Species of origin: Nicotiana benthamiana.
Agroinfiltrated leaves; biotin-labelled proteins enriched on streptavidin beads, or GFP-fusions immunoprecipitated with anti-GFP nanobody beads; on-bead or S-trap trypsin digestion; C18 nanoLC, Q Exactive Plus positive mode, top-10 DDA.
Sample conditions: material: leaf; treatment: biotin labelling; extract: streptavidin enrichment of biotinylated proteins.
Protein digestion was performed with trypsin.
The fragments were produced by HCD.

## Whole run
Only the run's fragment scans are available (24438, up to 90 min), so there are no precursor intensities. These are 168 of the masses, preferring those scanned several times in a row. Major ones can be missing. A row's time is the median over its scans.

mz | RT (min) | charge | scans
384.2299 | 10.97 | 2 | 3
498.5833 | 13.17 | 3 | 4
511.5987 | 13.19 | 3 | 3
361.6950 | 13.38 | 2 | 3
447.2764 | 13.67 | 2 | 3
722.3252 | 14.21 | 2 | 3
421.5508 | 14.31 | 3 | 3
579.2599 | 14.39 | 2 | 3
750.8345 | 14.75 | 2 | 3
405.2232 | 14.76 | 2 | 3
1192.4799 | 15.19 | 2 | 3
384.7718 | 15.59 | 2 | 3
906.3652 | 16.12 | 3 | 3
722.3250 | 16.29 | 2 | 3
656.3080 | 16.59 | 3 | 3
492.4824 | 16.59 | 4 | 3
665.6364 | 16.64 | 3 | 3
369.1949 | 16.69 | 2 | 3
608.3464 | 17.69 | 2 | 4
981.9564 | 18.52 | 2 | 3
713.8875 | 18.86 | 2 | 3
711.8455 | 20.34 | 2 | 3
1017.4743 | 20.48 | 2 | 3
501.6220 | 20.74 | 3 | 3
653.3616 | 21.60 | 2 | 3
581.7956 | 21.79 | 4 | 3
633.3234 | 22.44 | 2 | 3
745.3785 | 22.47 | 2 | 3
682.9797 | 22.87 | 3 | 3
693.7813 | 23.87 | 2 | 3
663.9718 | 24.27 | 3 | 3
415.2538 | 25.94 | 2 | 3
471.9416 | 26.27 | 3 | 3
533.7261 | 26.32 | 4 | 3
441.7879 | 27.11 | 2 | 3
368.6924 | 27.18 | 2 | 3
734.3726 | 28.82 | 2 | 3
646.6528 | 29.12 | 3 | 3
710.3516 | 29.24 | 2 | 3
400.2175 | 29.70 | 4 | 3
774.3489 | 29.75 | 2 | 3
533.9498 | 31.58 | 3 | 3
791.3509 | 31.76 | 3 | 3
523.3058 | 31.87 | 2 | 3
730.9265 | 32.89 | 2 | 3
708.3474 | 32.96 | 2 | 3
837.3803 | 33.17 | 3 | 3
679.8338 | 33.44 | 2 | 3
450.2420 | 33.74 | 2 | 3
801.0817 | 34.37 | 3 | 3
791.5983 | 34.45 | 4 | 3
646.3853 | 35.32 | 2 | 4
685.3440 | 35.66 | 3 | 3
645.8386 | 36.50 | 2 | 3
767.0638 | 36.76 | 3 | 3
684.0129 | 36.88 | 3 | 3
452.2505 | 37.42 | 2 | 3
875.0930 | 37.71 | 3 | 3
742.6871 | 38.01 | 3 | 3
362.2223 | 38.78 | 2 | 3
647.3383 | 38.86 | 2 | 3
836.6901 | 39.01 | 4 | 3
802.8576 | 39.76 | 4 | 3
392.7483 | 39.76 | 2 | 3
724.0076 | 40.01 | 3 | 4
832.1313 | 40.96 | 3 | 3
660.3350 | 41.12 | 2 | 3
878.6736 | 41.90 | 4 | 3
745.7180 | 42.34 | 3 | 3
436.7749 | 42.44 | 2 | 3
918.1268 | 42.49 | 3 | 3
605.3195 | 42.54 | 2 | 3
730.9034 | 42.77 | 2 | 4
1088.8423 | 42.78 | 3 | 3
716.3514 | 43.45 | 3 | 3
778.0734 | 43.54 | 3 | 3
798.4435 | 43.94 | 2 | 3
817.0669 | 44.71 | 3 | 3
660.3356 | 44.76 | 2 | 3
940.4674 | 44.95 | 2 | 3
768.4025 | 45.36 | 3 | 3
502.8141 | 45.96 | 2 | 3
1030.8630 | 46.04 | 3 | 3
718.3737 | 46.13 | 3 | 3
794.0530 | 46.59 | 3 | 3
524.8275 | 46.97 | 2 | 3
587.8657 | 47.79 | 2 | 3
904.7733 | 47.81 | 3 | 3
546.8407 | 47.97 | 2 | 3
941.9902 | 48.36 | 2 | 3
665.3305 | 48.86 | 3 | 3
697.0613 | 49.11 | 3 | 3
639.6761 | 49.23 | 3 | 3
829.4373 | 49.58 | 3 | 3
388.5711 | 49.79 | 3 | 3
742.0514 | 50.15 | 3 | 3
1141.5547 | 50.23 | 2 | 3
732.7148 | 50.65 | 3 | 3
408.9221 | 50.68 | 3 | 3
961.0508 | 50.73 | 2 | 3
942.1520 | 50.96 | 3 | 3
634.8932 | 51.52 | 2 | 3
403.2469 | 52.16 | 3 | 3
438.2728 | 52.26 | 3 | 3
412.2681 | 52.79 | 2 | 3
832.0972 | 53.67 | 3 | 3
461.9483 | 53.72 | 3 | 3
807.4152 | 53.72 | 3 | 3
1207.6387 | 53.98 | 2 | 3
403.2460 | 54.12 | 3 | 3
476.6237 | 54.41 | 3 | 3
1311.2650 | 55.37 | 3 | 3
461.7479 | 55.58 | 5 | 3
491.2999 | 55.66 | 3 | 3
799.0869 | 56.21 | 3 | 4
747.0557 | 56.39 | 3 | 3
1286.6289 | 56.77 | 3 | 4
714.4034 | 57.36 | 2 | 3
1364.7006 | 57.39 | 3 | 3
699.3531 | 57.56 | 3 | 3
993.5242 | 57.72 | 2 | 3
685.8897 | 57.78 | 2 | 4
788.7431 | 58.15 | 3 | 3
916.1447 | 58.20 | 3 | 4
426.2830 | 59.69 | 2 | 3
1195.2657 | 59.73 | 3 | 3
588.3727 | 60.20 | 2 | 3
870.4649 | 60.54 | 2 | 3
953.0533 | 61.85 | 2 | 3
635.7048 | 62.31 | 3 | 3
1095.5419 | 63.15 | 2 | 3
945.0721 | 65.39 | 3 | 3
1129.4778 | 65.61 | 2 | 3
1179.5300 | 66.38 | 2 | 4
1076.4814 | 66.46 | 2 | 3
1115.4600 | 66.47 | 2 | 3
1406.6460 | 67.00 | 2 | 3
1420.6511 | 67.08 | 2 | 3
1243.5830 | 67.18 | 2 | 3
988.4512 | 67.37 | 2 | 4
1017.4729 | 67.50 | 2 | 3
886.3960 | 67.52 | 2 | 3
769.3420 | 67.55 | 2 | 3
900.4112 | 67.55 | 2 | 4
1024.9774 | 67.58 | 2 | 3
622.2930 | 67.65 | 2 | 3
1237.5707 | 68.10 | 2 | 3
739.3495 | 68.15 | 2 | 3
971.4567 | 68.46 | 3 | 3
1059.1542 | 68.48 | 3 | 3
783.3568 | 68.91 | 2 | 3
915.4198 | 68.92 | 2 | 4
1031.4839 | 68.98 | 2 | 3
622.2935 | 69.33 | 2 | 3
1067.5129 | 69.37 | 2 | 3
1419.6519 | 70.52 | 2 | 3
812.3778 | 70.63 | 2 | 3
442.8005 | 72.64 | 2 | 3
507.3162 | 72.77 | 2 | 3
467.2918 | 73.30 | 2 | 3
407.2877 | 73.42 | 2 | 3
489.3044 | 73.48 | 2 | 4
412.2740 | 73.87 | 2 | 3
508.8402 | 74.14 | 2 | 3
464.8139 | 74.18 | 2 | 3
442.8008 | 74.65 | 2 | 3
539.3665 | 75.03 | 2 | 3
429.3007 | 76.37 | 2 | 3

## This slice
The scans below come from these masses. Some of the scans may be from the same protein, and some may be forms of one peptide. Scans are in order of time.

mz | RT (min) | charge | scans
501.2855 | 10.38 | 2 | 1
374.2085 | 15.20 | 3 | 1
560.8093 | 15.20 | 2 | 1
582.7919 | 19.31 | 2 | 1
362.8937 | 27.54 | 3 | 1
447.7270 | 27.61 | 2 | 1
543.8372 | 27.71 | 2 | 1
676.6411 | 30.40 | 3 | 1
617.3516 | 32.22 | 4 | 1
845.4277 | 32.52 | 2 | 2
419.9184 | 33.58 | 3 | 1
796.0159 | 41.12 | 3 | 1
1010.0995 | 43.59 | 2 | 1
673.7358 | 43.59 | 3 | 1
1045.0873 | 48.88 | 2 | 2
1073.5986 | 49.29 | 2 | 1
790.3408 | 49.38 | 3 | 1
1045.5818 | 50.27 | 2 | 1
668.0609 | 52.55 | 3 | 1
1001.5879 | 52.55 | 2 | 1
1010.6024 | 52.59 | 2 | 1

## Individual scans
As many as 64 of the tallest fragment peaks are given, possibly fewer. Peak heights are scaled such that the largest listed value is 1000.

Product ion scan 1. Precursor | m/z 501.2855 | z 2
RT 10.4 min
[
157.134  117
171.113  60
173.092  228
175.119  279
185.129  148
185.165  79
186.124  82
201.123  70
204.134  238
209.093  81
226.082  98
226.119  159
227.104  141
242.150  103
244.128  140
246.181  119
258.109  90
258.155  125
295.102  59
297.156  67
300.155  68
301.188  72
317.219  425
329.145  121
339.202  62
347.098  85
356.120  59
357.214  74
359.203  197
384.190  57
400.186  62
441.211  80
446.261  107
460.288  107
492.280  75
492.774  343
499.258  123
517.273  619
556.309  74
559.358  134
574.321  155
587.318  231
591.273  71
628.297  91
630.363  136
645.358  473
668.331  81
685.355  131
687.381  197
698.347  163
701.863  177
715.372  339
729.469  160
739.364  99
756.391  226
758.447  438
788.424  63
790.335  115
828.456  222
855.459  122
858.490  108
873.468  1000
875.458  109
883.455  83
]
Peptide call: KDIAQEAVK
Confidence in the match: 99%
Protein: 60S ribosomal protein L24-like (LOC104235770, A0A1U7XLQ7, Nicotiana sylvestris)
Annotation: 246.181 is y2 | 317.219 is y3 | 446.261 is y4 | 574.321 is y5 | 645.358 is y6 | 758.447 is y7 | 873.468 is y8 | 244.128 is b2 | 357.214 is b3 | 556.309 is b5 | 685.355 is b6 | 756.391 is b7 | 855.459 is b8 | 226.119 is b2-H2O | 227.104 is b2-NH3 | 339.202 is b3-H2O | 668.331 is b6-NH3 | 739.364 is b7-NH3 | 492.280 is p-H2O(2+) | 492.774 is p-NH3(2+) | 157.134 is int(IA-CO) | 171.113 is int(AV) | 185.129 is int(IA) | 258.109 is int(QE) | 300.155 is int(DIA) | 329.145 is int(AQE) | 400.186 is int(AQEA)

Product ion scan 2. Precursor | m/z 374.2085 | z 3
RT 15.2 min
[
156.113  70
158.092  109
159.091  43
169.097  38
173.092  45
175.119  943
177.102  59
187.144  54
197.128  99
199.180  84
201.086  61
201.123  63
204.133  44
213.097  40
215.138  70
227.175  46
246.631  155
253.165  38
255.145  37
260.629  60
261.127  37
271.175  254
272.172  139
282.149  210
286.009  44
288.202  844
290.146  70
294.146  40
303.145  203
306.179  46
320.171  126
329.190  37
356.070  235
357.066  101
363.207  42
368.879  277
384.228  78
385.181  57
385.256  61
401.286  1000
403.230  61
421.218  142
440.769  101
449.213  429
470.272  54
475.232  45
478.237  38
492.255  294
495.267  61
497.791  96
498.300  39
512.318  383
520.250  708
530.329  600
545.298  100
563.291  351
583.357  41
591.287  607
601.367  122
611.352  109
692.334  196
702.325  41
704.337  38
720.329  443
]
Peptide call: YREAAEIIR
Confidence in the match: 99%
Protein: Ribulose bisphosphate carboxylase/oxygenase activase 1, chloroplastic (Q40460, Nicotiana tabacum) (or a close relative)
Annotation: 175.119 is y1 | 288.202 is y2 | 401.286 is y3 | 530.329 is y4 | 601.367 is y5 | 320.171 is b2 | 449.213 is b3 | 520.250 is b4 | 260.629 is b4(2+) | 591.287 is b5 | 720.329 is b6 | 158.092 is y1-NH3 | 271.175 is y2-NH3 | 512.318 is y4-H2O | 583.357 is y5-H2O | 470.272 is y8-H2O(2+) | 303.145 is b2-NH3 | 702.325 is b6-H2O | 421.218 is a3 | 492.255 is a4 | 563.291 is a5 | 692.334 is a6 | 173.092 is int(EA-CO) | 199.180 is int(II-CO) | 201.086 is int(EA) | 227.175 is int(II)

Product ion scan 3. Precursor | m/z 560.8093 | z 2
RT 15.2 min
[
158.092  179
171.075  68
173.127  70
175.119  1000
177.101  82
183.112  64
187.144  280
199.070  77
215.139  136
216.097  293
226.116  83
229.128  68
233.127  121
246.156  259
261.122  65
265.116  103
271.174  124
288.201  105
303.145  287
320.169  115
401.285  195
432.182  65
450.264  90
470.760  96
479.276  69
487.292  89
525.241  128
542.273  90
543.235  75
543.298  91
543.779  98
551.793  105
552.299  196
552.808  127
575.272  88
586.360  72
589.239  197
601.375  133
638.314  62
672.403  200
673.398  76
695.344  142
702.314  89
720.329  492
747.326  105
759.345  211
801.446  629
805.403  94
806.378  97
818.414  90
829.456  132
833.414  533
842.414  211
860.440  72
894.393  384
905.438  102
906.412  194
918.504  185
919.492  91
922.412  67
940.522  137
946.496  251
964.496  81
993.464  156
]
Same neutral mass as scan 2, in a different charge state and at about the same time. Recurring here: scan 2's b2, b6, y1, y2 and y3.
Peptide call: YREAAEIIR
Confidence in the match: 99%
Protein: Ribulose bisphosphate carboxylase/oxygenase activase 1, chloroplastic (Q40460, Nicotiana tabacum) (or a close relative)
Annotation: 175.119 is y1 | 288.201 is y2 | 401.285 is y3 | 672.403 is y6 | 801.446 is y7 | 479.276 is y8(2+) | 320.169 is b2 | 720.329 is b6 | 833.414 is b7 | 946.496 is b8 | 158.092 is y1-NH3 | 271.174 is y2-NH3 | 940.522 is y8-NH3 | 470.760 is y8-NH3(2+) | 303.145 is b2-NH3 | 432.182 is b3-NH3 | 702.314 is b6-H2O | 918.504 is a8 | 552.299 is p-NH3(2+)

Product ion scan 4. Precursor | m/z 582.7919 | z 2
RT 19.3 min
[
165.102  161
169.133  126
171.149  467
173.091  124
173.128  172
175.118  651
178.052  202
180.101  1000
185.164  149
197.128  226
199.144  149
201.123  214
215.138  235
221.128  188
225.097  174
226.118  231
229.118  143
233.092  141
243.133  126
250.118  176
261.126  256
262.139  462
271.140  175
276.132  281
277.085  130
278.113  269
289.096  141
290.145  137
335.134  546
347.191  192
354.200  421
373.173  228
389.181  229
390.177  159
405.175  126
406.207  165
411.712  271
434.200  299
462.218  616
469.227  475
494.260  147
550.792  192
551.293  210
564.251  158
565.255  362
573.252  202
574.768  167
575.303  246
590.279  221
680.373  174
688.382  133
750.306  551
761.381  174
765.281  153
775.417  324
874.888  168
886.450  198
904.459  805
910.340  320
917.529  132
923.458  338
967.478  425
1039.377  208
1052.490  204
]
Peptide call: LM(ox)ESIIDAEK
Confidence in the match: 99%
Protein: guanylate kinase (LOC104214115, A0A1U7VAN3, Nicotiana sylvestris)
Annotation: 347.191 is y3 | 462.218 is y4 | 575.303 is y5 | 688.382 is y6 | 775.417 is y7 | 904.459 is y8 | 261.126 is b2 | 590.279 is b5 | 886.450 is y8-H2O | 197.128 is b2-CH4SO | 550.792 is p-CH4SO(2+) | 551.293 is p-CH4SO(2+) M+1
Likely also present: YNGVFQEC(cam)C(cam)QAEDK, charge 3, m/z 583.24; its peaks: 262.139 is y2 | 278.113 is b2 | 335.134 is b3 | 434.200 is b4 | 750.306 is y6 | 910.340 is y7 | 1039.377 is y8

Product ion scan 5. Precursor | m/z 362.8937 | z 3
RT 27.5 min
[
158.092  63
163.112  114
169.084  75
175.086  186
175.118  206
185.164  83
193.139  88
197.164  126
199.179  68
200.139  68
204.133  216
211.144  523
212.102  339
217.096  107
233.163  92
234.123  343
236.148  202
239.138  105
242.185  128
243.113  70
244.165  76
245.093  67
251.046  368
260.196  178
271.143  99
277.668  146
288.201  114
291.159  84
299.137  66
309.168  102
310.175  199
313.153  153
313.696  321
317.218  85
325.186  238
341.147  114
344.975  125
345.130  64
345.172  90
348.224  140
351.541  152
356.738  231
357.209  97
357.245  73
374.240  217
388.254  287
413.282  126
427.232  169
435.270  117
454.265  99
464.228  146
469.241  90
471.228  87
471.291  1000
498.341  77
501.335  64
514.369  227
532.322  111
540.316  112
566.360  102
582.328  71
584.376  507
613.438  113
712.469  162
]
Peptide call: NFLKLPNIK
Confidence in the match: 99%
Protein: Ribulose bisphosphate carboxylase/oxygenase activase 1, chloroplastic (Q40460, Nicotiana tabacum) (or a close relative)
Annotation: 260.196 is y2 | 374.240 is y3 | 471.291 is y4 | 236.148 is y4(2+) | 584.376 is y5 | 712.469 is y6 | 356.738 is y6(2+) | 413.282 is y7(2+) | 242.185 is y2-H2O | 357.209 is y3-NH3 | 454.265 is y4-NH3 | 348.224 is y6-NH3(2+) | 245.093 is b2-NH3 | 234.123 is a2 | 325.186 is int(LPN)

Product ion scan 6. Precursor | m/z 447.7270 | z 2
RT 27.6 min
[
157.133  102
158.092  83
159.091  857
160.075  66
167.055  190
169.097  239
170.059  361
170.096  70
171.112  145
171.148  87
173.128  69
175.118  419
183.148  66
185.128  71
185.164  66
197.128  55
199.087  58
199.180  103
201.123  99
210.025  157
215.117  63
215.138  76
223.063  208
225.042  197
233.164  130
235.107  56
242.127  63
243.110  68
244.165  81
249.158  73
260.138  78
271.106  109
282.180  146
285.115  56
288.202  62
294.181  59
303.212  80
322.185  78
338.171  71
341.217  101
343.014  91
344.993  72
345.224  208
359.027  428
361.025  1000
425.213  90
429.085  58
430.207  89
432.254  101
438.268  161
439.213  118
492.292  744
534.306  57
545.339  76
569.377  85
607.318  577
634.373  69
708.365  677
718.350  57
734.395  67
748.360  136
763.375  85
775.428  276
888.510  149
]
Peptide call: WTDFGLR
Confidence in the match: 99%
Protein: CASP-like protein (LOC104249265, A0A1U7YPP5, Nicotiana sylvestris)
Annotation: 175.118 is y1 | 288.202 is y2 | 345.224 is y3 | 492.292 is y4 | 607.318 is y5 | 708.365 is y6 | 158.092 is y1-NH3 | 260.138 is a2 | 439.213 is p-NH3(2+) | 159.091 is imm(W)

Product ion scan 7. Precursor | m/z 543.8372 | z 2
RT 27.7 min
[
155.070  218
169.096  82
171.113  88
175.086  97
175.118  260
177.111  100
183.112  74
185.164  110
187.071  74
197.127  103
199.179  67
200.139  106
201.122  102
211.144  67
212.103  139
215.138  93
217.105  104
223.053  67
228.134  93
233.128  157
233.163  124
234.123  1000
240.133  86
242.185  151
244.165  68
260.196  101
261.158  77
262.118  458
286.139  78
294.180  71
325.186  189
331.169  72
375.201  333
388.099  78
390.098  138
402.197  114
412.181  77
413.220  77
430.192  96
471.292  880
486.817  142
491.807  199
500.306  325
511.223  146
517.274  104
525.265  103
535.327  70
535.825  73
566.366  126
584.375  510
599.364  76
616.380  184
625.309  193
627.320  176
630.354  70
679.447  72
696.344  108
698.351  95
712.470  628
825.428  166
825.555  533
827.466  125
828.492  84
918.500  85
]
The same neutral mass as scan 5, in a different charge state and at about the same time. Shared peaks include scan 5's y2, y4, y5 and y6.
Peptide call: NFLKLPNIK
Confidence in the match: 99%
Protein: Ribulose bisphosphate carboxylase/oxygenase activase 1, chloroplastic (Q40460, Nicotiana tabacum) (or a close relative)
Annotation: 260.196 is y2 | 471.292 is y4 | 584.375 is y5 | 712.470 is y6 | 825.555 is y7 | 486.817 is y8(2+) | 262.118 is b2 | 375.201 is b3 | 616.380 is b5 | 242.185 is y2-H2O | 234.123 is a2 | 535.327 is p-NH3(2+) | 200.139 is int(NI-CO) | 211.144 is int(LP) | 212.103 is int(PN) | 228.134 is int(NI) | 233.163 is int(FL-CO) | 261.158 is int(FL) | 325.186 is int(LPN) | 535.825 is p-NH3(2+) M+1

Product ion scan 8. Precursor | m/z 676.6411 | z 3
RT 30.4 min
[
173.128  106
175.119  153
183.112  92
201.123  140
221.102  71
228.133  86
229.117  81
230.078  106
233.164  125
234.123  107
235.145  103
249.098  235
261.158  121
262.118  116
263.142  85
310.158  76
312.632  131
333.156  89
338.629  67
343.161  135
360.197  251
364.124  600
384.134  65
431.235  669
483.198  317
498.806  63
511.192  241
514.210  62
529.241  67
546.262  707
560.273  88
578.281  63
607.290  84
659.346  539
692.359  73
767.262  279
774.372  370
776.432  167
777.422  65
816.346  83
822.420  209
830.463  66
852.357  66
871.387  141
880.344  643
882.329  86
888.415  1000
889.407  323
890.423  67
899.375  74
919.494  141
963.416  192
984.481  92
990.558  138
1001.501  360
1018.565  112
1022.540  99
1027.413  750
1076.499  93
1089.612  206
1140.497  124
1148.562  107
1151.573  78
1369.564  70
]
Peptide call: KGNM(ox)C(cam)C(cam)LFINDLDAGAGR
Confidence in the match: 99%
Protein: Ribulose bisphosphate carboxylase/oxygenase activase 1, chloroplastic (Q40460, Nicotiana tabacum)
Annotation: 175.119 is y1 | 360.197 is y4 | 431.235 is y5 | 546.262 is y6 | 659.346 is y7 | 774.372 is y8 | 888.415 is y9 | 1001.501 is y10 | 1148.562 is y11 | 767.262 is b6 | 384.134 is b6(2+) | 880.344 is b7 | 1027.413 is b8 | 514.210 is b8(2+) | 1140.497 is b9 | 1369.564 is b11 | 529.241 is y6-NH3 | 871.387 is y9-NH3 | 984.481 is y10-NH3 | 816.346 is b7-CH4SO | 963.416 is b8-CH4SO | 1076.499 is b9-CH4SO | 852.357 is a7 | 201.123 is int(DL-CO) | 228.133 is int(IN) | 229.117 is int(DL) | 230.078 is int(ND) | 233.164 is int(LF-CO) | 261.158 is int(LF) | 343.161 is int(IND)

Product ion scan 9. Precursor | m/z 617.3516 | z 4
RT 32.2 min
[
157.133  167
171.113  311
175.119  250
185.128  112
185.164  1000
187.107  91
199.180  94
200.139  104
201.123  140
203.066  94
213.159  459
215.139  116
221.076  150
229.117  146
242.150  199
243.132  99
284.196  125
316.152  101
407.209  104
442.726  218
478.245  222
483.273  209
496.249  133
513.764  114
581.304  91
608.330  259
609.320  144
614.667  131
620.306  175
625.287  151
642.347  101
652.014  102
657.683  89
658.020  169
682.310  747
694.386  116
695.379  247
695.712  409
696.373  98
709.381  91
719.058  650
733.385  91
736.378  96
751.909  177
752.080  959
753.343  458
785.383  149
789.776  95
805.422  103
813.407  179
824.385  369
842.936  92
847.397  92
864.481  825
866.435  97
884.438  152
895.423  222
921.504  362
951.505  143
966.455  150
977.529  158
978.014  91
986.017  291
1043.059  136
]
Peptide call: VIVAIENPKDIIVQSARPYGQR
Confidence in the match: 99%
Protein: Small ribosomal subunit protein uS2 (LOC104237409, A0A1U7XTQ8, Nicotiana sylvestris)
Annotation: 175.119 is y1 | 620.306 is y5 | 581.304 is y10(2+) | 694.386 is y12(2+) | 751.909 is y13(2+) | 864.481 is y15(2+) | 921.504 is y16(2+) | 614.667 is y16(3+) | 986.017 is y17(2+) | 657.683 is y17(3+) | 695.379 is y18(3+) | 719.058 is y19(3+) | 752.080 is y20(3+) | 789.776 is y21(3+) | 213.159 is b2 | 185.164 is a2 | 157.133 is int(AI-CO) | 171.113 is int(VA) | 185.128 is int(AI) | 201.123 is int(DI-CO) | 215.139 is int(IE-CO) | 229.117 is int(DI) | 243.132 is int(IE) | 284.196 is int(IVA) | 658.020 is y17(3+) M+1 | 695.712 is y18(3+) M+1

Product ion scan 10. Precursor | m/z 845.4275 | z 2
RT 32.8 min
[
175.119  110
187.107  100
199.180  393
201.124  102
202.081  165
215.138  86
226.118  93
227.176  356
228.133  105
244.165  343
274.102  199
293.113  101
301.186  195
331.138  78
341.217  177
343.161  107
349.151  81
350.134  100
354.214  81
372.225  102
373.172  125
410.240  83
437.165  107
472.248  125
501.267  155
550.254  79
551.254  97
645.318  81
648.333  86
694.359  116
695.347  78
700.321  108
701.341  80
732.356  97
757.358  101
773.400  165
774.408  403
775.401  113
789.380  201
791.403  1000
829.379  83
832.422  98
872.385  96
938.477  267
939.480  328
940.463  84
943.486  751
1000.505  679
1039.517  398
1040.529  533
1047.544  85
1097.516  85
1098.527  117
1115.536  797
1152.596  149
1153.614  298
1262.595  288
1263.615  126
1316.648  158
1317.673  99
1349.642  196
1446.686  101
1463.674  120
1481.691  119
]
Peptide call: LLNSFDGPPTFEQPK
Confidence in the match: 99%
Protein: Ribulose bisphosphate carboxylase/oxygenase activase 1, chloroplastic (Q40460, Nicotiana tabacum) (or a close relative)
Annotation: 244.165 is y2 | 372.225 is y3 | 501.267 is y4 | 648.333 is y5 | 943.486 is y8 | 472.248 is y8(2+) | 1000.505 is y9 | 1115.536 is y10 | 1262.595 is y11 | 1349.642 is y12 | 1463.674 is y13 | 227.176 is b2 | 341.217 is b3 | 1446.686 is b13 | 354.214 is y3-H2O | 1097.516 is y10-H2O | 410.240 is b4-H2O | 199.180 is a2 | 202.081 is int(NS) | 226.118 is int(QP) | 228.133 is int(LN) | 331.138 is int(NSF-H2O) | 349.151 is int(NSF) | 350.134 is int(SFD)
Likely also present: VSGEYLTFPGGGTQFK, charge 2, m/z 844.42; its peaks: 187.107 is b2 | 373.172 is b4 | 791.403 is y8 | 938.477 is y9 | 1039.517 is y10 | 1152.596 is y11

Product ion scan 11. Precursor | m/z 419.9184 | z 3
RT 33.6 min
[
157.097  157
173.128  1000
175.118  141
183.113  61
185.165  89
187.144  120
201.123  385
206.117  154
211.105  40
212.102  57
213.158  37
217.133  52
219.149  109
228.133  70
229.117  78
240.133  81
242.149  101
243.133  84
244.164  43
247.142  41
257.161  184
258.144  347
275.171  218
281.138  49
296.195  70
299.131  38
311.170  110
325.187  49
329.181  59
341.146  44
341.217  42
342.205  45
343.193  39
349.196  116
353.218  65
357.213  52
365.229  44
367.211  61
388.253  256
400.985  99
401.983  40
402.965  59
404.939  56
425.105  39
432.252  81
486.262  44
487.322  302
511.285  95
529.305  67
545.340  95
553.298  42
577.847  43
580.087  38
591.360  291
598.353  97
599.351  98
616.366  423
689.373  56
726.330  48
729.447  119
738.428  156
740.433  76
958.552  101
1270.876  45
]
Peptide call: SIVGATLEVIQK
Confidence in the match: 99%
Protein: 60S ribosomal protein L24-like (LOC104235770, A0A1U7XLQ7, Nicotiana sylvestris)
Annotation: 275.171 is y2 | 388.253 is y3 | 487.322 is y4 | 244.164 is y4(2+) | 616.366 is y5 | 729.447 is y6 | 365.229 is y6(2+) | 958.552 is y9 | 201.123 is b2 | 357.213 is b4 | 257.161 is y2-H2O | 258.144 is y2-NH3 | 598.353 is y5-H2O | 183.113 is b2-H2O | 511.285 is b6-H2O | 173.128 is a2 | 157.097 is int(VG) | 185.165 is int(IV-CO) | 211.105 is int(EV-H2O) | 213.158 is int(IV) | 228.133 is int(VGA) | 229.117 is int(EV) | 242.149 is int(IQ) | 243.133 is int(LE) | 329.181 is int(VGAT) | 341.217 is int(VIQ)

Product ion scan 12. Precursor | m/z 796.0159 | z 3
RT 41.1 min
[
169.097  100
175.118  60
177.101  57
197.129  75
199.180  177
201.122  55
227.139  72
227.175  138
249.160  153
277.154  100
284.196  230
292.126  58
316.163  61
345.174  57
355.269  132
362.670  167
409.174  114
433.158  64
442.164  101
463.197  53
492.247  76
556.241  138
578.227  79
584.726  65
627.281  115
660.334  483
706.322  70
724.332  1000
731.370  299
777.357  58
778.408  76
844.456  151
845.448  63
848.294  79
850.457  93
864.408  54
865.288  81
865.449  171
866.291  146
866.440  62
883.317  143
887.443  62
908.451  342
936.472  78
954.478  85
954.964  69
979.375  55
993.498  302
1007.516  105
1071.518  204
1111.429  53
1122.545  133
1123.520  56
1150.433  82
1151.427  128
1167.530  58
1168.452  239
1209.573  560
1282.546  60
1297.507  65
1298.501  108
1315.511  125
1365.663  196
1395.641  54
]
Peptide call: QYNM(ox)DNTLDGFYIAPAFM(ox)DK
Confidence in the match: 99%
Protein: a variant or close relative of Ribulose bisphosphate carboxylase/oxygenase activase 1, chloroplastic (Q40460, Nicotiana tabacum)
Annotation: 409.174 is y3 | 556.241 is y4 | 627.281 is y5 | 724.332 is y6 | 362.670 is y6(2+) | 908.451 is y8 | 1071.518 is y9 | 292.126 is b2 | 883.317 is b7 | 1111.429 is b9 | 1168.452 is b10 | 1315.511 is b11 | 345.174 is y3-CH4SO | 492.247 is y4-CH4SO | 660.334 is y6-CH4SO | 706.322 is y6-H2O | 731.370 is y7-CH4SO | 777.357 is y7-H2O | 844.456 is y8-CH4SO | 1007.516 is y9-CH4SO | 866.291 is b7-NH3 | 979.375 is b8-NH3 | 1150.433 is b10-H2O | 1151.427 is b10-NH3 | 1297.507 is b11-H2O | 1298.501 is b11-NH3 | 316.163 is int(PAF) | 463.197 is int(PAFM(ox)) | 578.227 is int(PAFM(ox)D)

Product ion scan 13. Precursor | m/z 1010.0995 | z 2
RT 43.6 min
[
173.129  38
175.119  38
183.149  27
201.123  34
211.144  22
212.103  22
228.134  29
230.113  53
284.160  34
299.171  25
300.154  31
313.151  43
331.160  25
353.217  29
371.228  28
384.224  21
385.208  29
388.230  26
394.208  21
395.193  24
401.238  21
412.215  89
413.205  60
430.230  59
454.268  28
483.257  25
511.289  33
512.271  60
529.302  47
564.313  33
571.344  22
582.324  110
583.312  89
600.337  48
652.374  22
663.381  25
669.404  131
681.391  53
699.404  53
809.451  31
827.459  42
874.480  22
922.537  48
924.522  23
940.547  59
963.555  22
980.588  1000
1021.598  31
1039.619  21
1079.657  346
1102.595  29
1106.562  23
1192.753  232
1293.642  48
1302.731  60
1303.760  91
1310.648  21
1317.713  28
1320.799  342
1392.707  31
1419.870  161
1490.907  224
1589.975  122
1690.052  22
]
Peptide call: QTTVVAVQLVPTLPAINVR
Confidence in the match: 99%
Protein: CASP-like protein (LOC104249265, A0A1U7YPP5, Nicotiana sylvestris)
Annotation: 175.119 is y1 | 388.230 is y3 | 669.404 is y6 | 980.588 is y9 | 1079.657 is y10 | 1320.799 is y12 | 1419.870 is y13 | 1490.907 is y14 | 1589.975 is y15 | 230.113 is b2 | 331.160 is b3 | 430.230 is b4 | 529.302 is b5 | 600.337 is b6 | 699.404 is b7 | 827.459 is b8 | 940.547 is b9 | 1039.619 is b10 | 652.374 is y6-NH3 | 963.555 is y9-NH3 | 212.103 is b2-H2O | 313.151 is b3-H2O | 412.215 is b4-H2O | 413.205 is b4-NH3 | 511.289 is b5-H2O | 512.271 is b5-NH3 | 582.324 is b6-H2O | 583.312 is b6-NH3 | 681.391 is b7-H2O | 809.451 is b8-H2O | 922.537 is b9-H2O | 1021.598 is b10-H2O | 173.129 is int(TV-CO) | 183.149 is int(LP-CO) | 201.123 is int(TV) | 211.144 is int(LP) | 228.134 is int(VQ) | 299.171 is int(AVQ) | 371.228 is int(TVVA) | 401.238 is int(TTVV)

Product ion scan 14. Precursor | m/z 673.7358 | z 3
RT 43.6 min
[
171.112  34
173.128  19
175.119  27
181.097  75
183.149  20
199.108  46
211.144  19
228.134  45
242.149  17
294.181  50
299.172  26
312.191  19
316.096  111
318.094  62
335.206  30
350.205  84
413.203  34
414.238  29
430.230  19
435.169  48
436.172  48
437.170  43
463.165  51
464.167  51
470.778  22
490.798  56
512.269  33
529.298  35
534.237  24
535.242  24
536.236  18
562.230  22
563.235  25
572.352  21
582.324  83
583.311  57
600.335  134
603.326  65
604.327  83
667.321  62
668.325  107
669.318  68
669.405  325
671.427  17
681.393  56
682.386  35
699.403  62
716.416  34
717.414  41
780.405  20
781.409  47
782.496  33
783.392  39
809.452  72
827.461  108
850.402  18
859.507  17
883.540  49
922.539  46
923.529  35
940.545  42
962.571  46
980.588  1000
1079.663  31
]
The same neutral mass as scan 13, at another charge and at about the same time. Shared peaks include that scan's b6, b7, b8, b9, y1, y6, y9 and y10.
Peptide call: QTTVVAVQLVPTLPAINVR
Confidence in the match: 99%
Protein: CASP-like protein (LOC104249265, A0A1U7YPP5, Nicotiana sylvestris)
Annotation: 175.119 is y1 | 572.352 is y5 | 669.405 is y6 | 335.206 is y6(2+) | 782.496 is y7 | 883.540 is y8 | 980.588 is y9 | 490.798 is y9(2+) | 1079.663 is y10 | 430.230 is b4 | 529.298 is b5 | 600.335 is b6 | 699.403 is b7 | 827.461 is b8 | 940.545 is b9 | 962.571 is y9-H2O | 413.203 is b4-NH3 | 512.269 is b5-NH3 | 582.324 is b6-H2O | 583.311 is b6-NH3 | 681.393 is b7-H2O | 809.452 is b8-H2O | 922.539 is b9-H2O | 171.112 is int(VA) | 181.097 is int(PT-H2O) | 183.149 is int(LP-CO) | 199.108 is int(PT) | 211.144 is int(LP) | 228.134 is int(VQ) | 242.149 is int(QL) | 294.181 is int(PTL-H2O) | 299.172 is int(AVQ) | 312.191 is int(PTL)

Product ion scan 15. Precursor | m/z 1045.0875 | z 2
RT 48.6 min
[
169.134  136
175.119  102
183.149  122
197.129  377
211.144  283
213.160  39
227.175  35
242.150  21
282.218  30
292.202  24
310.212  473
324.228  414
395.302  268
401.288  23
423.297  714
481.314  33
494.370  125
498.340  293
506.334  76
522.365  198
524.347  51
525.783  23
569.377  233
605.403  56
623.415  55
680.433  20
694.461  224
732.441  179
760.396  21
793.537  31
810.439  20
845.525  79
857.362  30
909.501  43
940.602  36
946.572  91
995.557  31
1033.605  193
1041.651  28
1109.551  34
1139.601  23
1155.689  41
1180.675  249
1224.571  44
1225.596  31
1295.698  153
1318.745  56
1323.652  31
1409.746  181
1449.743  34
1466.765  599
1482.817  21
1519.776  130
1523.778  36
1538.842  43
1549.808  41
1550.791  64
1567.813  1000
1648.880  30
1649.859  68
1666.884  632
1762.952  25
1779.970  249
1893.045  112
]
Peptide call: VPIIVTGNDFSTLYAPLIR
Confidence in the match: 99%
Protein: Ribulose bisphosphate carboxylase/oxygenase activase 1, chloroplastic (Q40460, Nicotiana tabacum) (or a close relative)
Annotation: 175.119 is y1 | 401.288 is y3 | 498.340 is y4 | 569.377 is y5 | 732.441 is y6 | 845.525 is y7 | 946.572 is y8 | 1033.605 is y9 | 1180.675 is y10 | 1295.698 is y11 | 1409.746 is y12 | 1466.765 is y13 | 1567.813 is y14 | 1666.884 is y15 | 1779.970 is y16 | 1893.045 is y17 | 995.557 is y18(2+) | 197.129 is b2 | 310.212 is b3 | 423.297 is b4 | 522.365 is b5 | 623.415 is b6 | 680.433 is b7 | 909.501 is b9 | 481.314 is y4-NH3 | 1449.743 is y13-NH3 | 1549.808 is y14-H2O | 1550.791 is y14-NH3 | 1648.880 is y15-H2O | 1649.859 is y15-NH3 | 1762.952 is y16-NH3 | 292.202 is b3-H2O | 605.403 is b6-H2O | 169.134 is a2 | 282.218 is a3 | 395.302 is a4 | 494.370 is a5 | 183.149 is int(PI-CO) | 211.144 is int(PI) | 213.160 is int(IV) | 227.175 is int(II) | 324.228 is int(PII) | 524.347 is int(PIIVT)

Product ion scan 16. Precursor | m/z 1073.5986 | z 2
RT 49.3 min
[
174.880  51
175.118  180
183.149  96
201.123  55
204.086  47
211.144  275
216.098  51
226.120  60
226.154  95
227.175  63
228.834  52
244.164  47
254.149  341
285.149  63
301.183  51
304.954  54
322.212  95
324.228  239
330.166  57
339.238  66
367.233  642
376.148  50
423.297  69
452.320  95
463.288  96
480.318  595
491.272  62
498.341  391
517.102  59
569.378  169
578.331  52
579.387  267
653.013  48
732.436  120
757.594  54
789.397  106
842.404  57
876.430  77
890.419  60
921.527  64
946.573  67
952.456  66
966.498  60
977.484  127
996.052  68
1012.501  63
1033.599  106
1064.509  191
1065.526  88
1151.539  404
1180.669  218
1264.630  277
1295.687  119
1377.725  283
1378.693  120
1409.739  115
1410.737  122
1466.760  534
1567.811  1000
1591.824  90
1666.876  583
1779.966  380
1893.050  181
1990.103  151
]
Against scan 15, this peptide measures about 57.02 Da heavier. Recurring here: scan 15's y10, y11, y12, y13, y14, y15, y16 and y17. Shifted by that mass: that scan's b2 to 254.149, b3 to 367.233, b4 to 480.318, b5 to 579.387.
Peptide call: (cam)-VPIIVTGNDFSTLYAPLIR
Confidence in the match: 85%
Close rivals: none of these, probability 15%
Protein: Ribulose bisphosphate carboxylase/oxygenase activase 1, chloroplastic (Q40460, Nicotiana tabacum) (or a close relative)
Annotation: 175.118 is y1 | 498.341 is y4 | 569.378 is y5 | 732.436 is y6 | 946.573 is y8 | 1033.599 is y9 | 1180.669 is y10 | 1295.687 is y11 | 1409.739 is y12 | 1466.760 is y13 | 1567.811 is y14 | 1666.876 is y15 | 1779.966 is y16 | 1893.050 is y17 | 1990.103 is y18 | 254.149 is b2 | 367.233 is b3 | 480.318 is b4 | 579.387 is b5 | 226.154 is a2 | 339.238 is a3 | 452.320 is a4 | 183.149 is int(PI-CO) | 201.123 is int(VT) | 211.144 is int(PI) | 227.175 is int(II) | 324.228 is int(PII) | 423.297 is int(PIIV) | 1410.737 is y12 M+1

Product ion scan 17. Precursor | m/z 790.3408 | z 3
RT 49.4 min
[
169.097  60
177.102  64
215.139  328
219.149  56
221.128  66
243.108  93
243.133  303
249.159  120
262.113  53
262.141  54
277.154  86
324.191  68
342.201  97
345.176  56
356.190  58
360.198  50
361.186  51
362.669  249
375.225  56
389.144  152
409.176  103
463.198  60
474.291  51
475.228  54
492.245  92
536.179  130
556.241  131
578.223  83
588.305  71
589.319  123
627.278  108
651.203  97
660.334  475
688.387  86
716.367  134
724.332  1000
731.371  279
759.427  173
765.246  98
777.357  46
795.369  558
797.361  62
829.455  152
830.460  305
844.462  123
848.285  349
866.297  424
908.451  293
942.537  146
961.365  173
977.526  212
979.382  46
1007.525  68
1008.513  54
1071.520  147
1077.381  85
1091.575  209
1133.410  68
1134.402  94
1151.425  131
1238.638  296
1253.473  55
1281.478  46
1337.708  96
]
Compared with scan 12, the neutral mass is about 17.03 Da lighter. Recurring here: that scan's y3, y4, y5, y6, y6(2+), y8 and y9. Moved by the same mass: scan 12's b7 to 866.297, b10 to 1151.425.
Peptide call: (pyro)-QYNM(ox)DNTLDGFYIAPAFM(ox)DK
Confidence in the match: 99%
Protein: a variant or close relative of Ribulose bisphosphate carboxylase/oxygenase activase 1, chloroplastic (Q40460, Nicotiana tabacum)
Annotation: 262.141 is y2 | 409.176 is y3 | 556.241 is y4 | 627.278 is y5 | 724.332 is y6 | 362.669 is y6(2+) | 795.369 is y7 | 908.451 is y8 | 1071.520 is y9 | 389.144 is b3 | 536.179 is b4 | 651.203 is b5 | 765.246 is b6 | 866.297 is b7 | 979.382 is b8 | 1151.425 is b10 | 345.176 is y3-CH4SO | 492.245 is y4-CH4SO | 660.334 is y6-CH4SO | 731.371 is y7-CH4SO | 777.357 is y7-H2O | 848.285 is b7-H2O | 961.365 is b8-H2O | 1077.381 is b9-NH3 | 1133.410 is b10-H2O | 1134.402 is b10-NH3 | 1281.478 is b11-NH3 | 169.097 is int(AP) | 215.139 is int(TL) | 249.159 is int(YI-CO) | 277.154 is int(YI) | 463.198 is int(PAFM(ox)) | 578.223 is int(PAFM(ox)D)

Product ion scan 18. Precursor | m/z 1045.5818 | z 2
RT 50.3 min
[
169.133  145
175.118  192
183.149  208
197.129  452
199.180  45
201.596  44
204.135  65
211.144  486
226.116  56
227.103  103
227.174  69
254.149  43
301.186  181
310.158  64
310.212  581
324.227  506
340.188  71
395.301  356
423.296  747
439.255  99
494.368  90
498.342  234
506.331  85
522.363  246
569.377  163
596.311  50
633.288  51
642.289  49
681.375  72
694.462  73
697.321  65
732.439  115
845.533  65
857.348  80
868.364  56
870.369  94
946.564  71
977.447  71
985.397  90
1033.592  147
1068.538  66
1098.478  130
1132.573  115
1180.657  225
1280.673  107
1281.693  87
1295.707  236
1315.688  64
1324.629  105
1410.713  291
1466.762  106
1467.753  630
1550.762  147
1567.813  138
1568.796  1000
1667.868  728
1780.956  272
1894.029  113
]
Relative to scan 15, the neutral mass is about 0.99 Da heavier. Recurring here: scan 15's y4, y5, y6, y7, y8, y9, y10 and y11. Moved by the same mass: scan 15's y12 to 1410.713, y13 to 1467.753, y14 to 1568.796, y15 to 1667.868, y16 to 1780.956.
Peptide call: VPIIVTGN(deam)DFSTLYAPLIR
Confidence in the match: 99%
Protein: Ribulose bisphosphate carboxylase/oxygenase activase 1, chloroplastic (Q40460, Nicotiana tabacum) (or a close relative)
Annotation: 175.118 is y1 | 498.342 is y4 | 569.377 is y5 | 732.439 is y6 | 845.533 is y7 | 946.564 is y8 | 1033.592 is y9 | 1180.657 is y10 | 1295.707 is y11 | 1410.713 is y12 | 1467.753 is y13 | 1568.796 is y14 | 1667.868 is y15 | 1780.956 is y16 | 1894.029 is y17 | 197.129 is b2 | 310.212 is b3 | 423.296 is b4 | 522.363 is b5 | 1550.762 is y14-H2O | 169.133 is a2 | 395.301 is a4 | 494.368 is a5 | 183.149 is int(PI-CO) | 199.180 is int(II-CO) | 211.144 is int(PI) | 227.174 is int(II) | 324.227 is int(PII)

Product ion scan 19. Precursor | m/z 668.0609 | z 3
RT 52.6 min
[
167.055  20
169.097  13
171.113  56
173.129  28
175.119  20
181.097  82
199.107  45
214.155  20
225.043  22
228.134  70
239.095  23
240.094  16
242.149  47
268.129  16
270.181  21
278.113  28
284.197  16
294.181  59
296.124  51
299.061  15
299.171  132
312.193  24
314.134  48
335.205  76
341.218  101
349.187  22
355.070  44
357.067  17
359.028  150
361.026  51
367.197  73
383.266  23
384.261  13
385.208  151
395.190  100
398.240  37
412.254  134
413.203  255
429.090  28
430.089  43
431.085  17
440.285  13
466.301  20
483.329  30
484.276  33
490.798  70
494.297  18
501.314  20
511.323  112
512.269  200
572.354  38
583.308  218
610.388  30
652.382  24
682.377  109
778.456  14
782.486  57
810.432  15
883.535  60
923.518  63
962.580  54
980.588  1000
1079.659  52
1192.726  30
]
Relative to scan 13, the neutral mass is about 17.02 Da lighter. Recurring here: that scan's y1, y9 and y10. Moved by the same mass: scan 13's b3 to 314.134, b4 to 413.203, b5 to 512.269, b6 to 583.308, b7 to 682.377.
Peptide call: (pyro)-QTTVVAVQLVPTLPAINVR
Confidence in the match: 99%
Protein: CASP-like protein (LOC104249265, A0A1U7YPP5, Nicotiana sylvestris)
Annotation: 175.119 is y1 | 501.314 is y4 | 572.354 is y5 | 335.205 is y6(2+) | 782.486 is y7 | 883.535 is y8 | 980.588 is y9 | 490.798 is y9(2+) | 1079.659 is y10 | 314.134 is b3 | 413.203 is b4 | 512.269 is b5 | 583.308 is b6 | 682.377 is b7 | 810.432 is b8 | 923.518 is b9 | 652.382 is y6-NH3 | 962.580 is y9-H2O | 296.124 is b3-H2O | 395.190 is b4-H2O | 385.208 is a4 | 484.276 is a5 | 169.097 is int(PA) | 171.113 is int(VA) | 181.097 is int(PT-H2O) | 199.107 is int(PT) | 214.155 is int(QL-CO) | 228.134 is int(VQ) | 242.149 is int(QL) | 270.181 is int(VVA) | 294.181 is int(PTL-H2O) | 299.171 is int(AVQ) | 312.193 is int(PTL) | 341.218 is int(VQL) | 398.240 is int(VAVQ) | 412.254 is int(AVQL) | 440.285 is int(VQLV)

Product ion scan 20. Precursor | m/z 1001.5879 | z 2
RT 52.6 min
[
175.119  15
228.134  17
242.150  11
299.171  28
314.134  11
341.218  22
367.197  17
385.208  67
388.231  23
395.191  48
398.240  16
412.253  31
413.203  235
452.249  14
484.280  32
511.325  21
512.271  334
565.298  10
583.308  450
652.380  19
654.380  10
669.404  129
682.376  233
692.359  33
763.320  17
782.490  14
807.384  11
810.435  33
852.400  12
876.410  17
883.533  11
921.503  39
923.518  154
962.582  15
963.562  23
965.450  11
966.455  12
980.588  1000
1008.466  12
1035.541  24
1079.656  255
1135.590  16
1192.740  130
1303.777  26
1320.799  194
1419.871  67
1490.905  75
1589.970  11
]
The same neutral mass as scan 19, at another charge and at about the same time. The peaks in common include that scan's b7, b8, b9, y1, y7, y8, y9 and y10.
Peptide call: (pyro)-QTTVVAVQLVPTLPAINVR
Confidence in the match: 99%
Protein: CASP-like protein (LOC104249265, A0A1U7YPP5, Nicotiana sylvestris)
Annotation: 175.119 is y1 | 388.231 is y3 | 669.404 is y6 | 782.490 is y7 | 883.533 is y8 | 980.588 is y9 | 1079.656 is y10 | 1192.740 is y11 | 1320.799 is y12 | 1419.871 is y13 | 1490.905 is y14 | 1589.970 is y15 | 314.134 is b3 | 413.203 is b4 | 512.271 is b5 | 583.308 is b6 | 682.376 is b7 | 810.435 is b8 | 923.518 is b9 | 652.380 is y6-NH3 | 962.582 is y9-H2O | 963.562 is y9-NH3 | 1303.777 is y12-NH3 | 395.191 is b4-H2O | 565.298 is b6-H2O | 385.208 is a4 | 654.380 is a7 | 228.134 is int(VQ) | 242.150 is int(QL) | 299.171 is int(AVQ) | 341.218 is int(VQL) | 398.240 is int(VAVQ) | 412.253 is int(AVQL)

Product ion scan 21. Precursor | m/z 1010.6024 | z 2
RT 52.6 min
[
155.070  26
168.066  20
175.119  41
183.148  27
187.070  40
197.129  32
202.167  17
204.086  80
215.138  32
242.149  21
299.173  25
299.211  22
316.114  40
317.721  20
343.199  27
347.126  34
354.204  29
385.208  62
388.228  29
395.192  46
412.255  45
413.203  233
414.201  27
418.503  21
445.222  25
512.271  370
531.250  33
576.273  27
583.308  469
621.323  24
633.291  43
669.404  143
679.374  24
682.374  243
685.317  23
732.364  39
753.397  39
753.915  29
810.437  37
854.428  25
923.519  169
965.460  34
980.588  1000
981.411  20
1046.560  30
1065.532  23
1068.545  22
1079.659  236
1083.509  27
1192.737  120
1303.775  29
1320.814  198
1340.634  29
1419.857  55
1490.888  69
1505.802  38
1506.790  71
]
Peptide call: QTTVVAVQLVPTLPAINVR isolated at M+1
Confidence in the match: 75%
Close rivals: Q(deam)TTVVAVQLVPTLPAINVR, probability 25%
Either deamidation, or the instrument picked a heavier isotope.
Protein: CASP-like protein (LOC104249265, A0A1U7YPP5, Nicotiana sylvestris)
Annotation (best match): 175.119 is y1 | 388.228 is y3 | 669.404 is y6 | 980.588 is y9 | 1079.659 is y10 | 1192.737 is y11 | 1320.814 is y12 | 1419.857 is y13 | 1490.888 is y14 | 1303.775 is y12-NH3 | 413.203 is b4-NH3 | 512.271 is b5-NH3 | 583.308 is b6-NH3 | 682.374 is b7-NH3 | 810.437 is b8-NH3 | 923.519 is b9-NH3 | 197.129 is int(VP) | 215.138 is int(TL) | 242.149 is int(QL) | 299.173 is int(AVQ) | 412.255 is int(AVQL)

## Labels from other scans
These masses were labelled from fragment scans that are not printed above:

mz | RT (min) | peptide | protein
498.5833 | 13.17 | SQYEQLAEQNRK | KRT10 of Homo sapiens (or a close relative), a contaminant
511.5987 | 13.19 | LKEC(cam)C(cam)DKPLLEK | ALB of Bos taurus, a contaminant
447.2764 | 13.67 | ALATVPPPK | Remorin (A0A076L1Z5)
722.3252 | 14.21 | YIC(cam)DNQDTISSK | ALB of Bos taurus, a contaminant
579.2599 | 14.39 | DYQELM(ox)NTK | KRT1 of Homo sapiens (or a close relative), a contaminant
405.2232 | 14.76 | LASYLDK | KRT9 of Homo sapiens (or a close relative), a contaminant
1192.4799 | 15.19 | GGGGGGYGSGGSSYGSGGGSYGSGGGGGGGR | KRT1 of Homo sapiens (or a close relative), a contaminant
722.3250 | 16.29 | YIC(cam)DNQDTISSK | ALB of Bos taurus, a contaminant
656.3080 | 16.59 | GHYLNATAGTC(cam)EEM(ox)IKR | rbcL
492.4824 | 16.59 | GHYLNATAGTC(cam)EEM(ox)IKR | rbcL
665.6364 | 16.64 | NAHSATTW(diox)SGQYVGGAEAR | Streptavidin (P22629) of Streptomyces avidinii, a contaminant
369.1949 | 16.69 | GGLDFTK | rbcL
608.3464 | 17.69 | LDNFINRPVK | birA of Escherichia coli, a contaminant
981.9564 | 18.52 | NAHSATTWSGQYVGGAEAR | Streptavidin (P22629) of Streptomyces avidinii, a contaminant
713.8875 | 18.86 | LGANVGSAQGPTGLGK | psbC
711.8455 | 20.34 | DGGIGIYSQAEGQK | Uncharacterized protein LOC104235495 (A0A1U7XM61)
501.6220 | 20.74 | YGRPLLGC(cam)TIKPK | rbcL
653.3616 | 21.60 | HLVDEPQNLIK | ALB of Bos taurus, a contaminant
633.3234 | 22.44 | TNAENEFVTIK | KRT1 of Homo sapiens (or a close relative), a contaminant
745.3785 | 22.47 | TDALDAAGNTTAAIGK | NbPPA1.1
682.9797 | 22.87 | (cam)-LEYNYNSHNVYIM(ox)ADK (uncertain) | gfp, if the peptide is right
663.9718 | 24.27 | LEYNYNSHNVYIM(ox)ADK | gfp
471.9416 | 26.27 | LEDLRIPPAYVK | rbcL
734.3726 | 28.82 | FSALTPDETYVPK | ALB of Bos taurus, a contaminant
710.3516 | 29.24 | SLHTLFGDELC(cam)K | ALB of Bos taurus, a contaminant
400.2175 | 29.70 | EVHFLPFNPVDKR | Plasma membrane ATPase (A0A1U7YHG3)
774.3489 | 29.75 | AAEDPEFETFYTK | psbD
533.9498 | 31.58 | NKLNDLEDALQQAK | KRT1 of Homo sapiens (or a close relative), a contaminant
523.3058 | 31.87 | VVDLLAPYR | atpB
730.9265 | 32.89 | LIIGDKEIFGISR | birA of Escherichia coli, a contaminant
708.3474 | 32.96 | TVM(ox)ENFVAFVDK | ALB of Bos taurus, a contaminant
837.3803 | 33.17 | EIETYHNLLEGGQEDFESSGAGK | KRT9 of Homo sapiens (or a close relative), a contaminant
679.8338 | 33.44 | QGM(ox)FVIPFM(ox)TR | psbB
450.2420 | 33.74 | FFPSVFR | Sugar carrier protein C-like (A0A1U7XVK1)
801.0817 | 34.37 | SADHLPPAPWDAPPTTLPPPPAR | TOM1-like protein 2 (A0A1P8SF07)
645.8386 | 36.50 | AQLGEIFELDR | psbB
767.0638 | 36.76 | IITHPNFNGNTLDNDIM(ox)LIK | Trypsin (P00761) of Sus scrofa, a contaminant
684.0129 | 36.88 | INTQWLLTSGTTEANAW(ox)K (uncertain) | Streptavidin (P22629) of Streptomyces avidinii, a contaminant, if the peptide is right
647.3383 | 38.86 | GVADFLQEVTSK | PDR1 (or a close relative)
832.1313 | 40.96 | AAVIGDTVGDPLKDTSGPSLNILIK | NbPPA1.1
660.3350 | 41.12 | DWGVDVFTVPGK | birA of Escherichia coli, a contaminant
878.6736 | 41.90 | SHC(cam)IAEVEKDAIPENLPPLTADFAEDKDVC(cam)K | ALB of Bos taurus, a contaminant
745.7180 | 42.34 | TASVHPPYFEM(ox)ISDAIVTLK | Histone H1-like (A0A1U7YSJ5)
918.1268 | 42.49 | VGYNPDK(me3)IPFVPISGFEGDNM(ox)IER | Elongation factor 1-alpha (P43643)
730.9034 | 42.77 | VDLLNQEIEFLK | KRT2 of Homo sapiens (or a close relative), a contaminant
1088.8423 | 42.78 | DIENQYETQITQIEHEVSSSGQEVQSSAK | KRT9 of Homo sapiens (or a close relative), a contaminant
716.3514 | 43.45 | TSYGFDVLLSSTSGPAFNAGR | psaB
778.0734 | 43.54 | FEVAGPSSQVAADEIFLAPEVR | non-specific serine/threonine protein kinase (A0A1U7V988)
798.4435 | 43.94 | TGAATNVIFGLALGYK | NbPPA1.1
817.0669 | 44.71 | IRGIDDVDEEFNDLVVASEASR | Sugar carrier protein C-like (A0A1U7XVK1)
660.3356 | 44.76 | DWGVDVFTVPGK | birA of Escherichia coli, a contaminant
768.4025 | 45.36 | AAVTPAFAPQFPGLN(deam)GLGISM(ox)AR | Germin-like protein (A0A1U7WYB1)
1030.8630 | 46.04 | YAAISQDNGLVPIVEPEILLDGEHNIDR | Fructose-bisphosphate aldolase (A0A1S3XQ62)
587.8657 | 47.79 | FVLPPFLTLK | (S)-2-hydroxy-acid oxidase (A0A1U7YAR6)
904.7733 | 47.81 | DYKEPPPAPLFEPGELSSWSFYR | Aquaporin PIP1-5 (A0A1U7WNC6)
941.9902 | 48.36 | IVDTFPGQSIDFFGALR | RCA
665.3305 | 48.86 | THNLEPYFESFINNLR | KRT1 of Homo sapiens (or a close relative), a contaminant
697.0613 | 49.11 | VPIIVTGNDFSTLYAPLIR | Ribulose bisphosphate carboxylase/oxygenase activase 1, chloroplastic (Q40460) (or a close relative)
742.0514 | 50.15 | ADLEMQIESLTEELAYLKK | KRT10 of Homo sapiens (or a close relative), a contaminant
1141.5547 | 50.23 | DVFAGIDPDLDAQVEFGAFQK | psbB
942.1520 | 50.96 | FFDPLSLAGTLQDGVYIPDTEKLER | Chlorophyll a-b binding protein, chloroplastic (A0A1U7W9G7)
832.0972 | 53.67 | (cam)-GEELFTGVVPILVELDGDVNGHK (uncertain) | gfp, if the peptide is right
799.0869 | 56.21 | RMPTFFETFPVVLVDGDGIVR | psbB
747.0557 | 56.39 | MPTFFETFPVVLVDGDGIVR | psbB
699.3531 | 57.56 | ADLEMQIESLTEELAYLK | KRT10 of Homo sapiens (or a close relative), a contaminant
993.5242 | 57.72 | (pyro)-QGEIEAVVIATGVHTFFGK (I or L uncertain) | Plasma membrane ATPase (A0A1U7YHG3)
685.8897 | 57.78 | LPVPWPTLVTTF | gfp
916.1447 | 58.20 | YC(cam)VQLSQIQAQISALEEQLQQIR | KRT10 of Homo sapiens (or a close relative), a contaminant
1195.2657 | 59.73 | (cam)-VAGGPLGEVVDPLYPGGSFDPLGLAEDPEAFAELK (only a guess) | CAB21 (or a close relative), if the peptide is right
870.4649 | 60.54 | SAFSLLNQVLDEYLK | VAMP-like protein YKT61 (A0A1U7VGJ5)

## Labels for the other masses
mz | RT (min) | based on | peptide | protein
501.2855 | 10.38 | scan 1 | KDIAQEAVK | 60S ribosomal protein L24-like (A0A1U7XLQ7)
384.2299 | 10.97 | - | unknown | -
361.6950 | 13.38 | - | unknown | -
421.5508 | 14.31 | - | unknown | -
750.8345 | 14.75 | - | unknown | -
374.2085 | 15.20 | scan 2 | YREAAEIIR | Ribulose bisphosphate carboxylase/oxygenase activase 1, chloroplastic (Q40460) (or a close relative)
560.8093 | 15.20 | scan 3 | YREAAEIIR | Ribulose bisphosphate carboxylase/oxygenase activase 1, chloroplastic (Q40460) (or a close relative)
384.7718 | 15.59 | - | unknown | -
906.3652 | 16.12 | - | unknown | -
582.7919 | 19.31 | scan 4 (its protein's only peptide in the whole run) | LM(ox)ESIIDAEK | guanylate kinase (A0A1U7VAN3) (rests on one peptide)
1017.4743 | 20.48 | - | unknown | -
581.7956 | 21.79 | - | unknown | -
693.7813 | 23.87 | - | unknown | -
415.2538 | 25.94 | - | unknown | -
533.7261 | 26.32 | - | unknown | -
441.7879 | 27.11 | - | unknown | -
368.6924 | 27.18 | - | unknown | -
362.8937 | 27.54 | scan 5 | NFLKLPNIK | Ribulose bisphosphate carboxylase/oxygenase activase 1, chloroplastic (Q40460) (or a close relative)
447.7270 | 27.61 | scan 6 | WTDFGLR | CASP-like protein (A0A1U7YPP5)
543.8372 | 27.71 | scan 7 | NFLKLPNIK | Ribulose bisphosphate carboxylase/oxygenase activase 1, chloroplastic (Q40460) (or a close relative)
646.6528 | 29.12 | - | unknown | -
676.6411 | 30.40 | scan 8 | KGNM(ox)C(cam)C(cam)LFINDLDAGAGR | Ribulose bisphosphate carboxylase/oxygenase activase 1, chloroplastic (Q40460)
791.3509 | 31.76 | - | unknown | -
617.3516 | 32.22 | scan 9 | VIVAIENPKDIIVQSARPYGQR | Small ribosomal subunit protein uS2 (A0A1U7XTQ8)
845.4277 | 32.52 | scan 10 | LLNSFDGPPTFEQPK | Ribulose bisphosphate carboxylase/oxygenase activase 1, chloroplastic (Q40460) (or a close relative)
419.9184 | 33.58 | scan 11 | SIVGATLEVIQK | 60S ribosomal protein L24-like (A0A1U7XLQ7)
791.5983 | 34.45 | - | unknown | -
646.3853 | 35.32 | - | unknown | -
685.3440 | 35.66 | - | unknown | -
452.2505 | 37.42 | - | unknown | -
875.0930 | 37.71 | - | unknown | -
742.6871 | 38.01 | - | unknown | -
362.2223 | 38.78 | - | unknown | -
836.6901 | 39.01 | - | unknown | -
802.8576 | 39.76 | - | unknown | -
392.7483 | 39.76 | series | probably an ethoxylated polymer, one of a series with steps of C2H4O | -
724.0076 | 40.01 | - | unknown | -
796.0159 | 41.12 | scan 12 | QYNM(ox)DNTLDGFYIAPAFM(ox)DK | a variant or close relative of Ribulose bisphosphate carboxylase/oxygenase activase 1, chloroplastic (Q40460)
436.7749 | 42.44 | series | probably an ethoxylated polymer, one of a series with steps of C2H4O | -
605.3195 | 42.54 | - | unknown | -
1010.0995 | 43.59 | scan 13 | QTTVVAVQLVPTLPAINVR | CASP-like protein (A0A1U7YPP5)
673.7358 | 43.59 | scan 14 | QTTVVAVQLVPTLPAINVR | CASP-like protein (A0A1U7YPP5)
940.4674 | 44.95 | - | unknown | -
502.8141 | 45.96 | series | probably an ethoxylated polymer, one of a series with steps of C2H4O | -
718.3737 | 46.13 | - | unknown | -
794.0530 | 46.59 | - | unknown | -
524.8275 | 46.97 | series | probably an ethoxylated polymer, one of a series with steps of C2H4O | -
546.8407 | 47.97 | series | probably an ethoxylated polymer, one of a series with steps of C2H4O | -
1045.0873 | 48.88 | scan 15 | VPIIVTGNDFSTLYAPLIR | Ribulose bisphosphate carboxylase/oxygenase activase 1, chloroplastic (Q40460) (or a close relative)
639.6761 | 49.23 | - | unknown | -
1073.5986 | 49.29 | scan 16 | (cam)-VPIIVTGNDFSTLYAPLIR | Ribulose bisphosphate carboxylase/oxygenase activase 1, chloroplastic (Q40460) (or a close relative)
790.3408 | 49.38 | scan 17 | (pyro)-QYNM(ox)DNTLDGFYIAPAFM(ox)DK | a variant or close relative of Ribulose bisphosphate carboxylase/oxygenase activase 1, chloroplastic (Q40460)
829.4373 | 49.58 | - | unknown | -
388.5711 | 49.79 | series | probably an ethoxylated polymer, one of a series with steps of C2H4O | -
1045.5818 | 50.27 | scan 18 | VPIIVTGN(deam)DFSTLYAPLIR | Ribulose bisphosphate carboxylase/oxygenase activase 1, chloroplastic (Q40460) (or a close relative)
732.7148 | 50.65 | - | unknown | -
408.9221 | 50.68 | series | probably an ethoxylated polymer, one of a series with steps of C2H4O | -
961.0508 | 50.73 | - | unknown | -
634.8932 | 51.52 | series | probably an ethoxylated polymer, one of a series with steps of C2H4O | -
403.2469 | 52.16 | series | probably an ethoxylated polymer, one of a series with steps of C2H4O | -
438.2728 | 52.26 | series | probably an ethoxylated polymer, one of a series with steps of C2H4O | -
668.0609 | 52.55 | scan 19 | (pyro)-QTTVVAVQLVPTLPAINVR | CASP-like protein (A0A1U7YPP5)
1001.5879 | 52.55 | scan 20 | (pyro)-QTTVVAVQLVPTLPAINVR | CASP-like protein (A0A1U7YPP5)
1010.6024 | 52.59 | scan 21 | QTTVVAVQLVPTLPAINVR isolated at M+1 (uncertain) | CASP-like protein (A0A1U7YPP5)
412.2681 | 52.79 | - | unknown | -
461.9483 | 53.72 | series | probably an ethoxylated polymer, one of a series with steps of C2H4O | -
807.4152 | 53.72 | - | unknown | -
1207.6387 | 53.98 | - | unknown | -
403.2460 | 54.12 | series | probably an ethoxylated polymer, one of a series with steps of C2H4O | -
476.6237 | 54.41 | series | probably an ethoxylated polymer, one of a series with steps of C2H4O | -
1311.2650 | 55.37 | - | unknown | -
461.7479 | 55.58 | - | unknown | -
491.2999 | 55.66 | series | probably an ethoxylated polymer, one of a series with steps of C2H4O | -
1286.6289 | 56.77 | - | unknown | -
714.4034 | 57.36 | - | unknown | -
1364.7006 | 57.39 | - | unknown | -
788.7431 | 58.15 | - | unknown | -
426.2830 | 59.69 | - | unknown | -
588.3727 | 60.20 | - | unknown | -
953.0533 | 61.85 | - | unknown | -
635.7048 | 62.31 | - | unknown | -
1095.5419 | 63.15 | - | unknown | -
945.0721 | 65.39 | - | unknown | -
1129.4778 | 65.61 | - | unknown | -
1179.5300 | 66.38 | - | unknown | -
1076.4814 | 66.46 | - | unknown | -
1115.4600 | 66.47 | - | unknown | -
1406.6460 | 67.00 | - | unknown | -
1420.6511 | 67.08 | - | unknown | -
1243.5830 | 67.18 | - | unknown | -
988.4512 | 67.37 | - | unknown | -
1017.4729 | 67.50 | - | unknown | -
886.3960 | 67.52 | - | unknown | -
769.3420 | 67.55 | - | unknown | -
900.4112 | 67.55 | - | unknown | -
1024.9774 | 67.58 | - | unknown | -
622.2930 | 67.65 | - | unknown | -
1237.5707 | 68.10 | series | probably an ethoxylated polymer, one of a series with steps of C2H4O | -
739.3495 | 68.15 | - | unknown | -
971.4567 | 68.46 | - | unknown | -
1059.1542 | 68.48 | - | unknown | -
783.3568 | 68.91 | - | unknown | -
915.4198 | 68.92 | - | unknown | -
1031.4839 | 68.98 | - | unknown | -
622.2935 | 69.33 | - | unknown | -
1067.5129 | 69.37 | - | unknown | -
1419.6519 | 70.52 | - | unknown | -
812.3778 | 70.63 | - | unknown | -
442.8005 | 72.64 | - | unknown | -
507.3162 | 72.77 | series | probably an ethoxylated polymer, one of a series with steps of C2H4O | -
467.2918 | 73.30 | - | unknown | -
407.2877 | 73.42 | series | probably an ethoxylated polymer, one of a series with steps of C2H4O | -
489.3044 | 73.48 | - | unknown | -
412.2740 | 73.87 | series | probably an ethoxylated polymer, one of a series with steps of C2H4O | -
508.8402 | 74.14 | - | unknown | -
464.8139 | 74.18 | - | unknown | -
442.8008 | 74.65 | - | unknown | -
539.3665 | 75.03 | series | probably an ethoxylated polymer, one of a series with steps of C2H4O | -
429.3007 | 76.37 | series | probably an ethoxylated polymer, one of a series with steps of C2H4O | -

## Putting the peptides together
- Scans 1 and 11: 2 peptides of 60S ribosomal protein L24-like (LOC104235770, A0A1U7XLQ7, Nicotiana sylvestris). These scans cover residues 63-71 and 84-95 of its 164 residues.
- Scans 2, 3, 5, 7, 8, 10, 12, 15, 16, 17 and 18: 6 peptides of Ribulose bisphosphate carboxylase/oxygenase activase 1, chloroplastic (Q40460, Nicotiana tabacum) or of its close relatives.
- Scans 6, 13, 14, 19, 20 and 21: 2 peptides of CASP-like protein (LOC104249265, A0A1U7YPP5, Nicotiana sylvestris). These scans cover residues 26-32 and 51-69 of its 194 residues.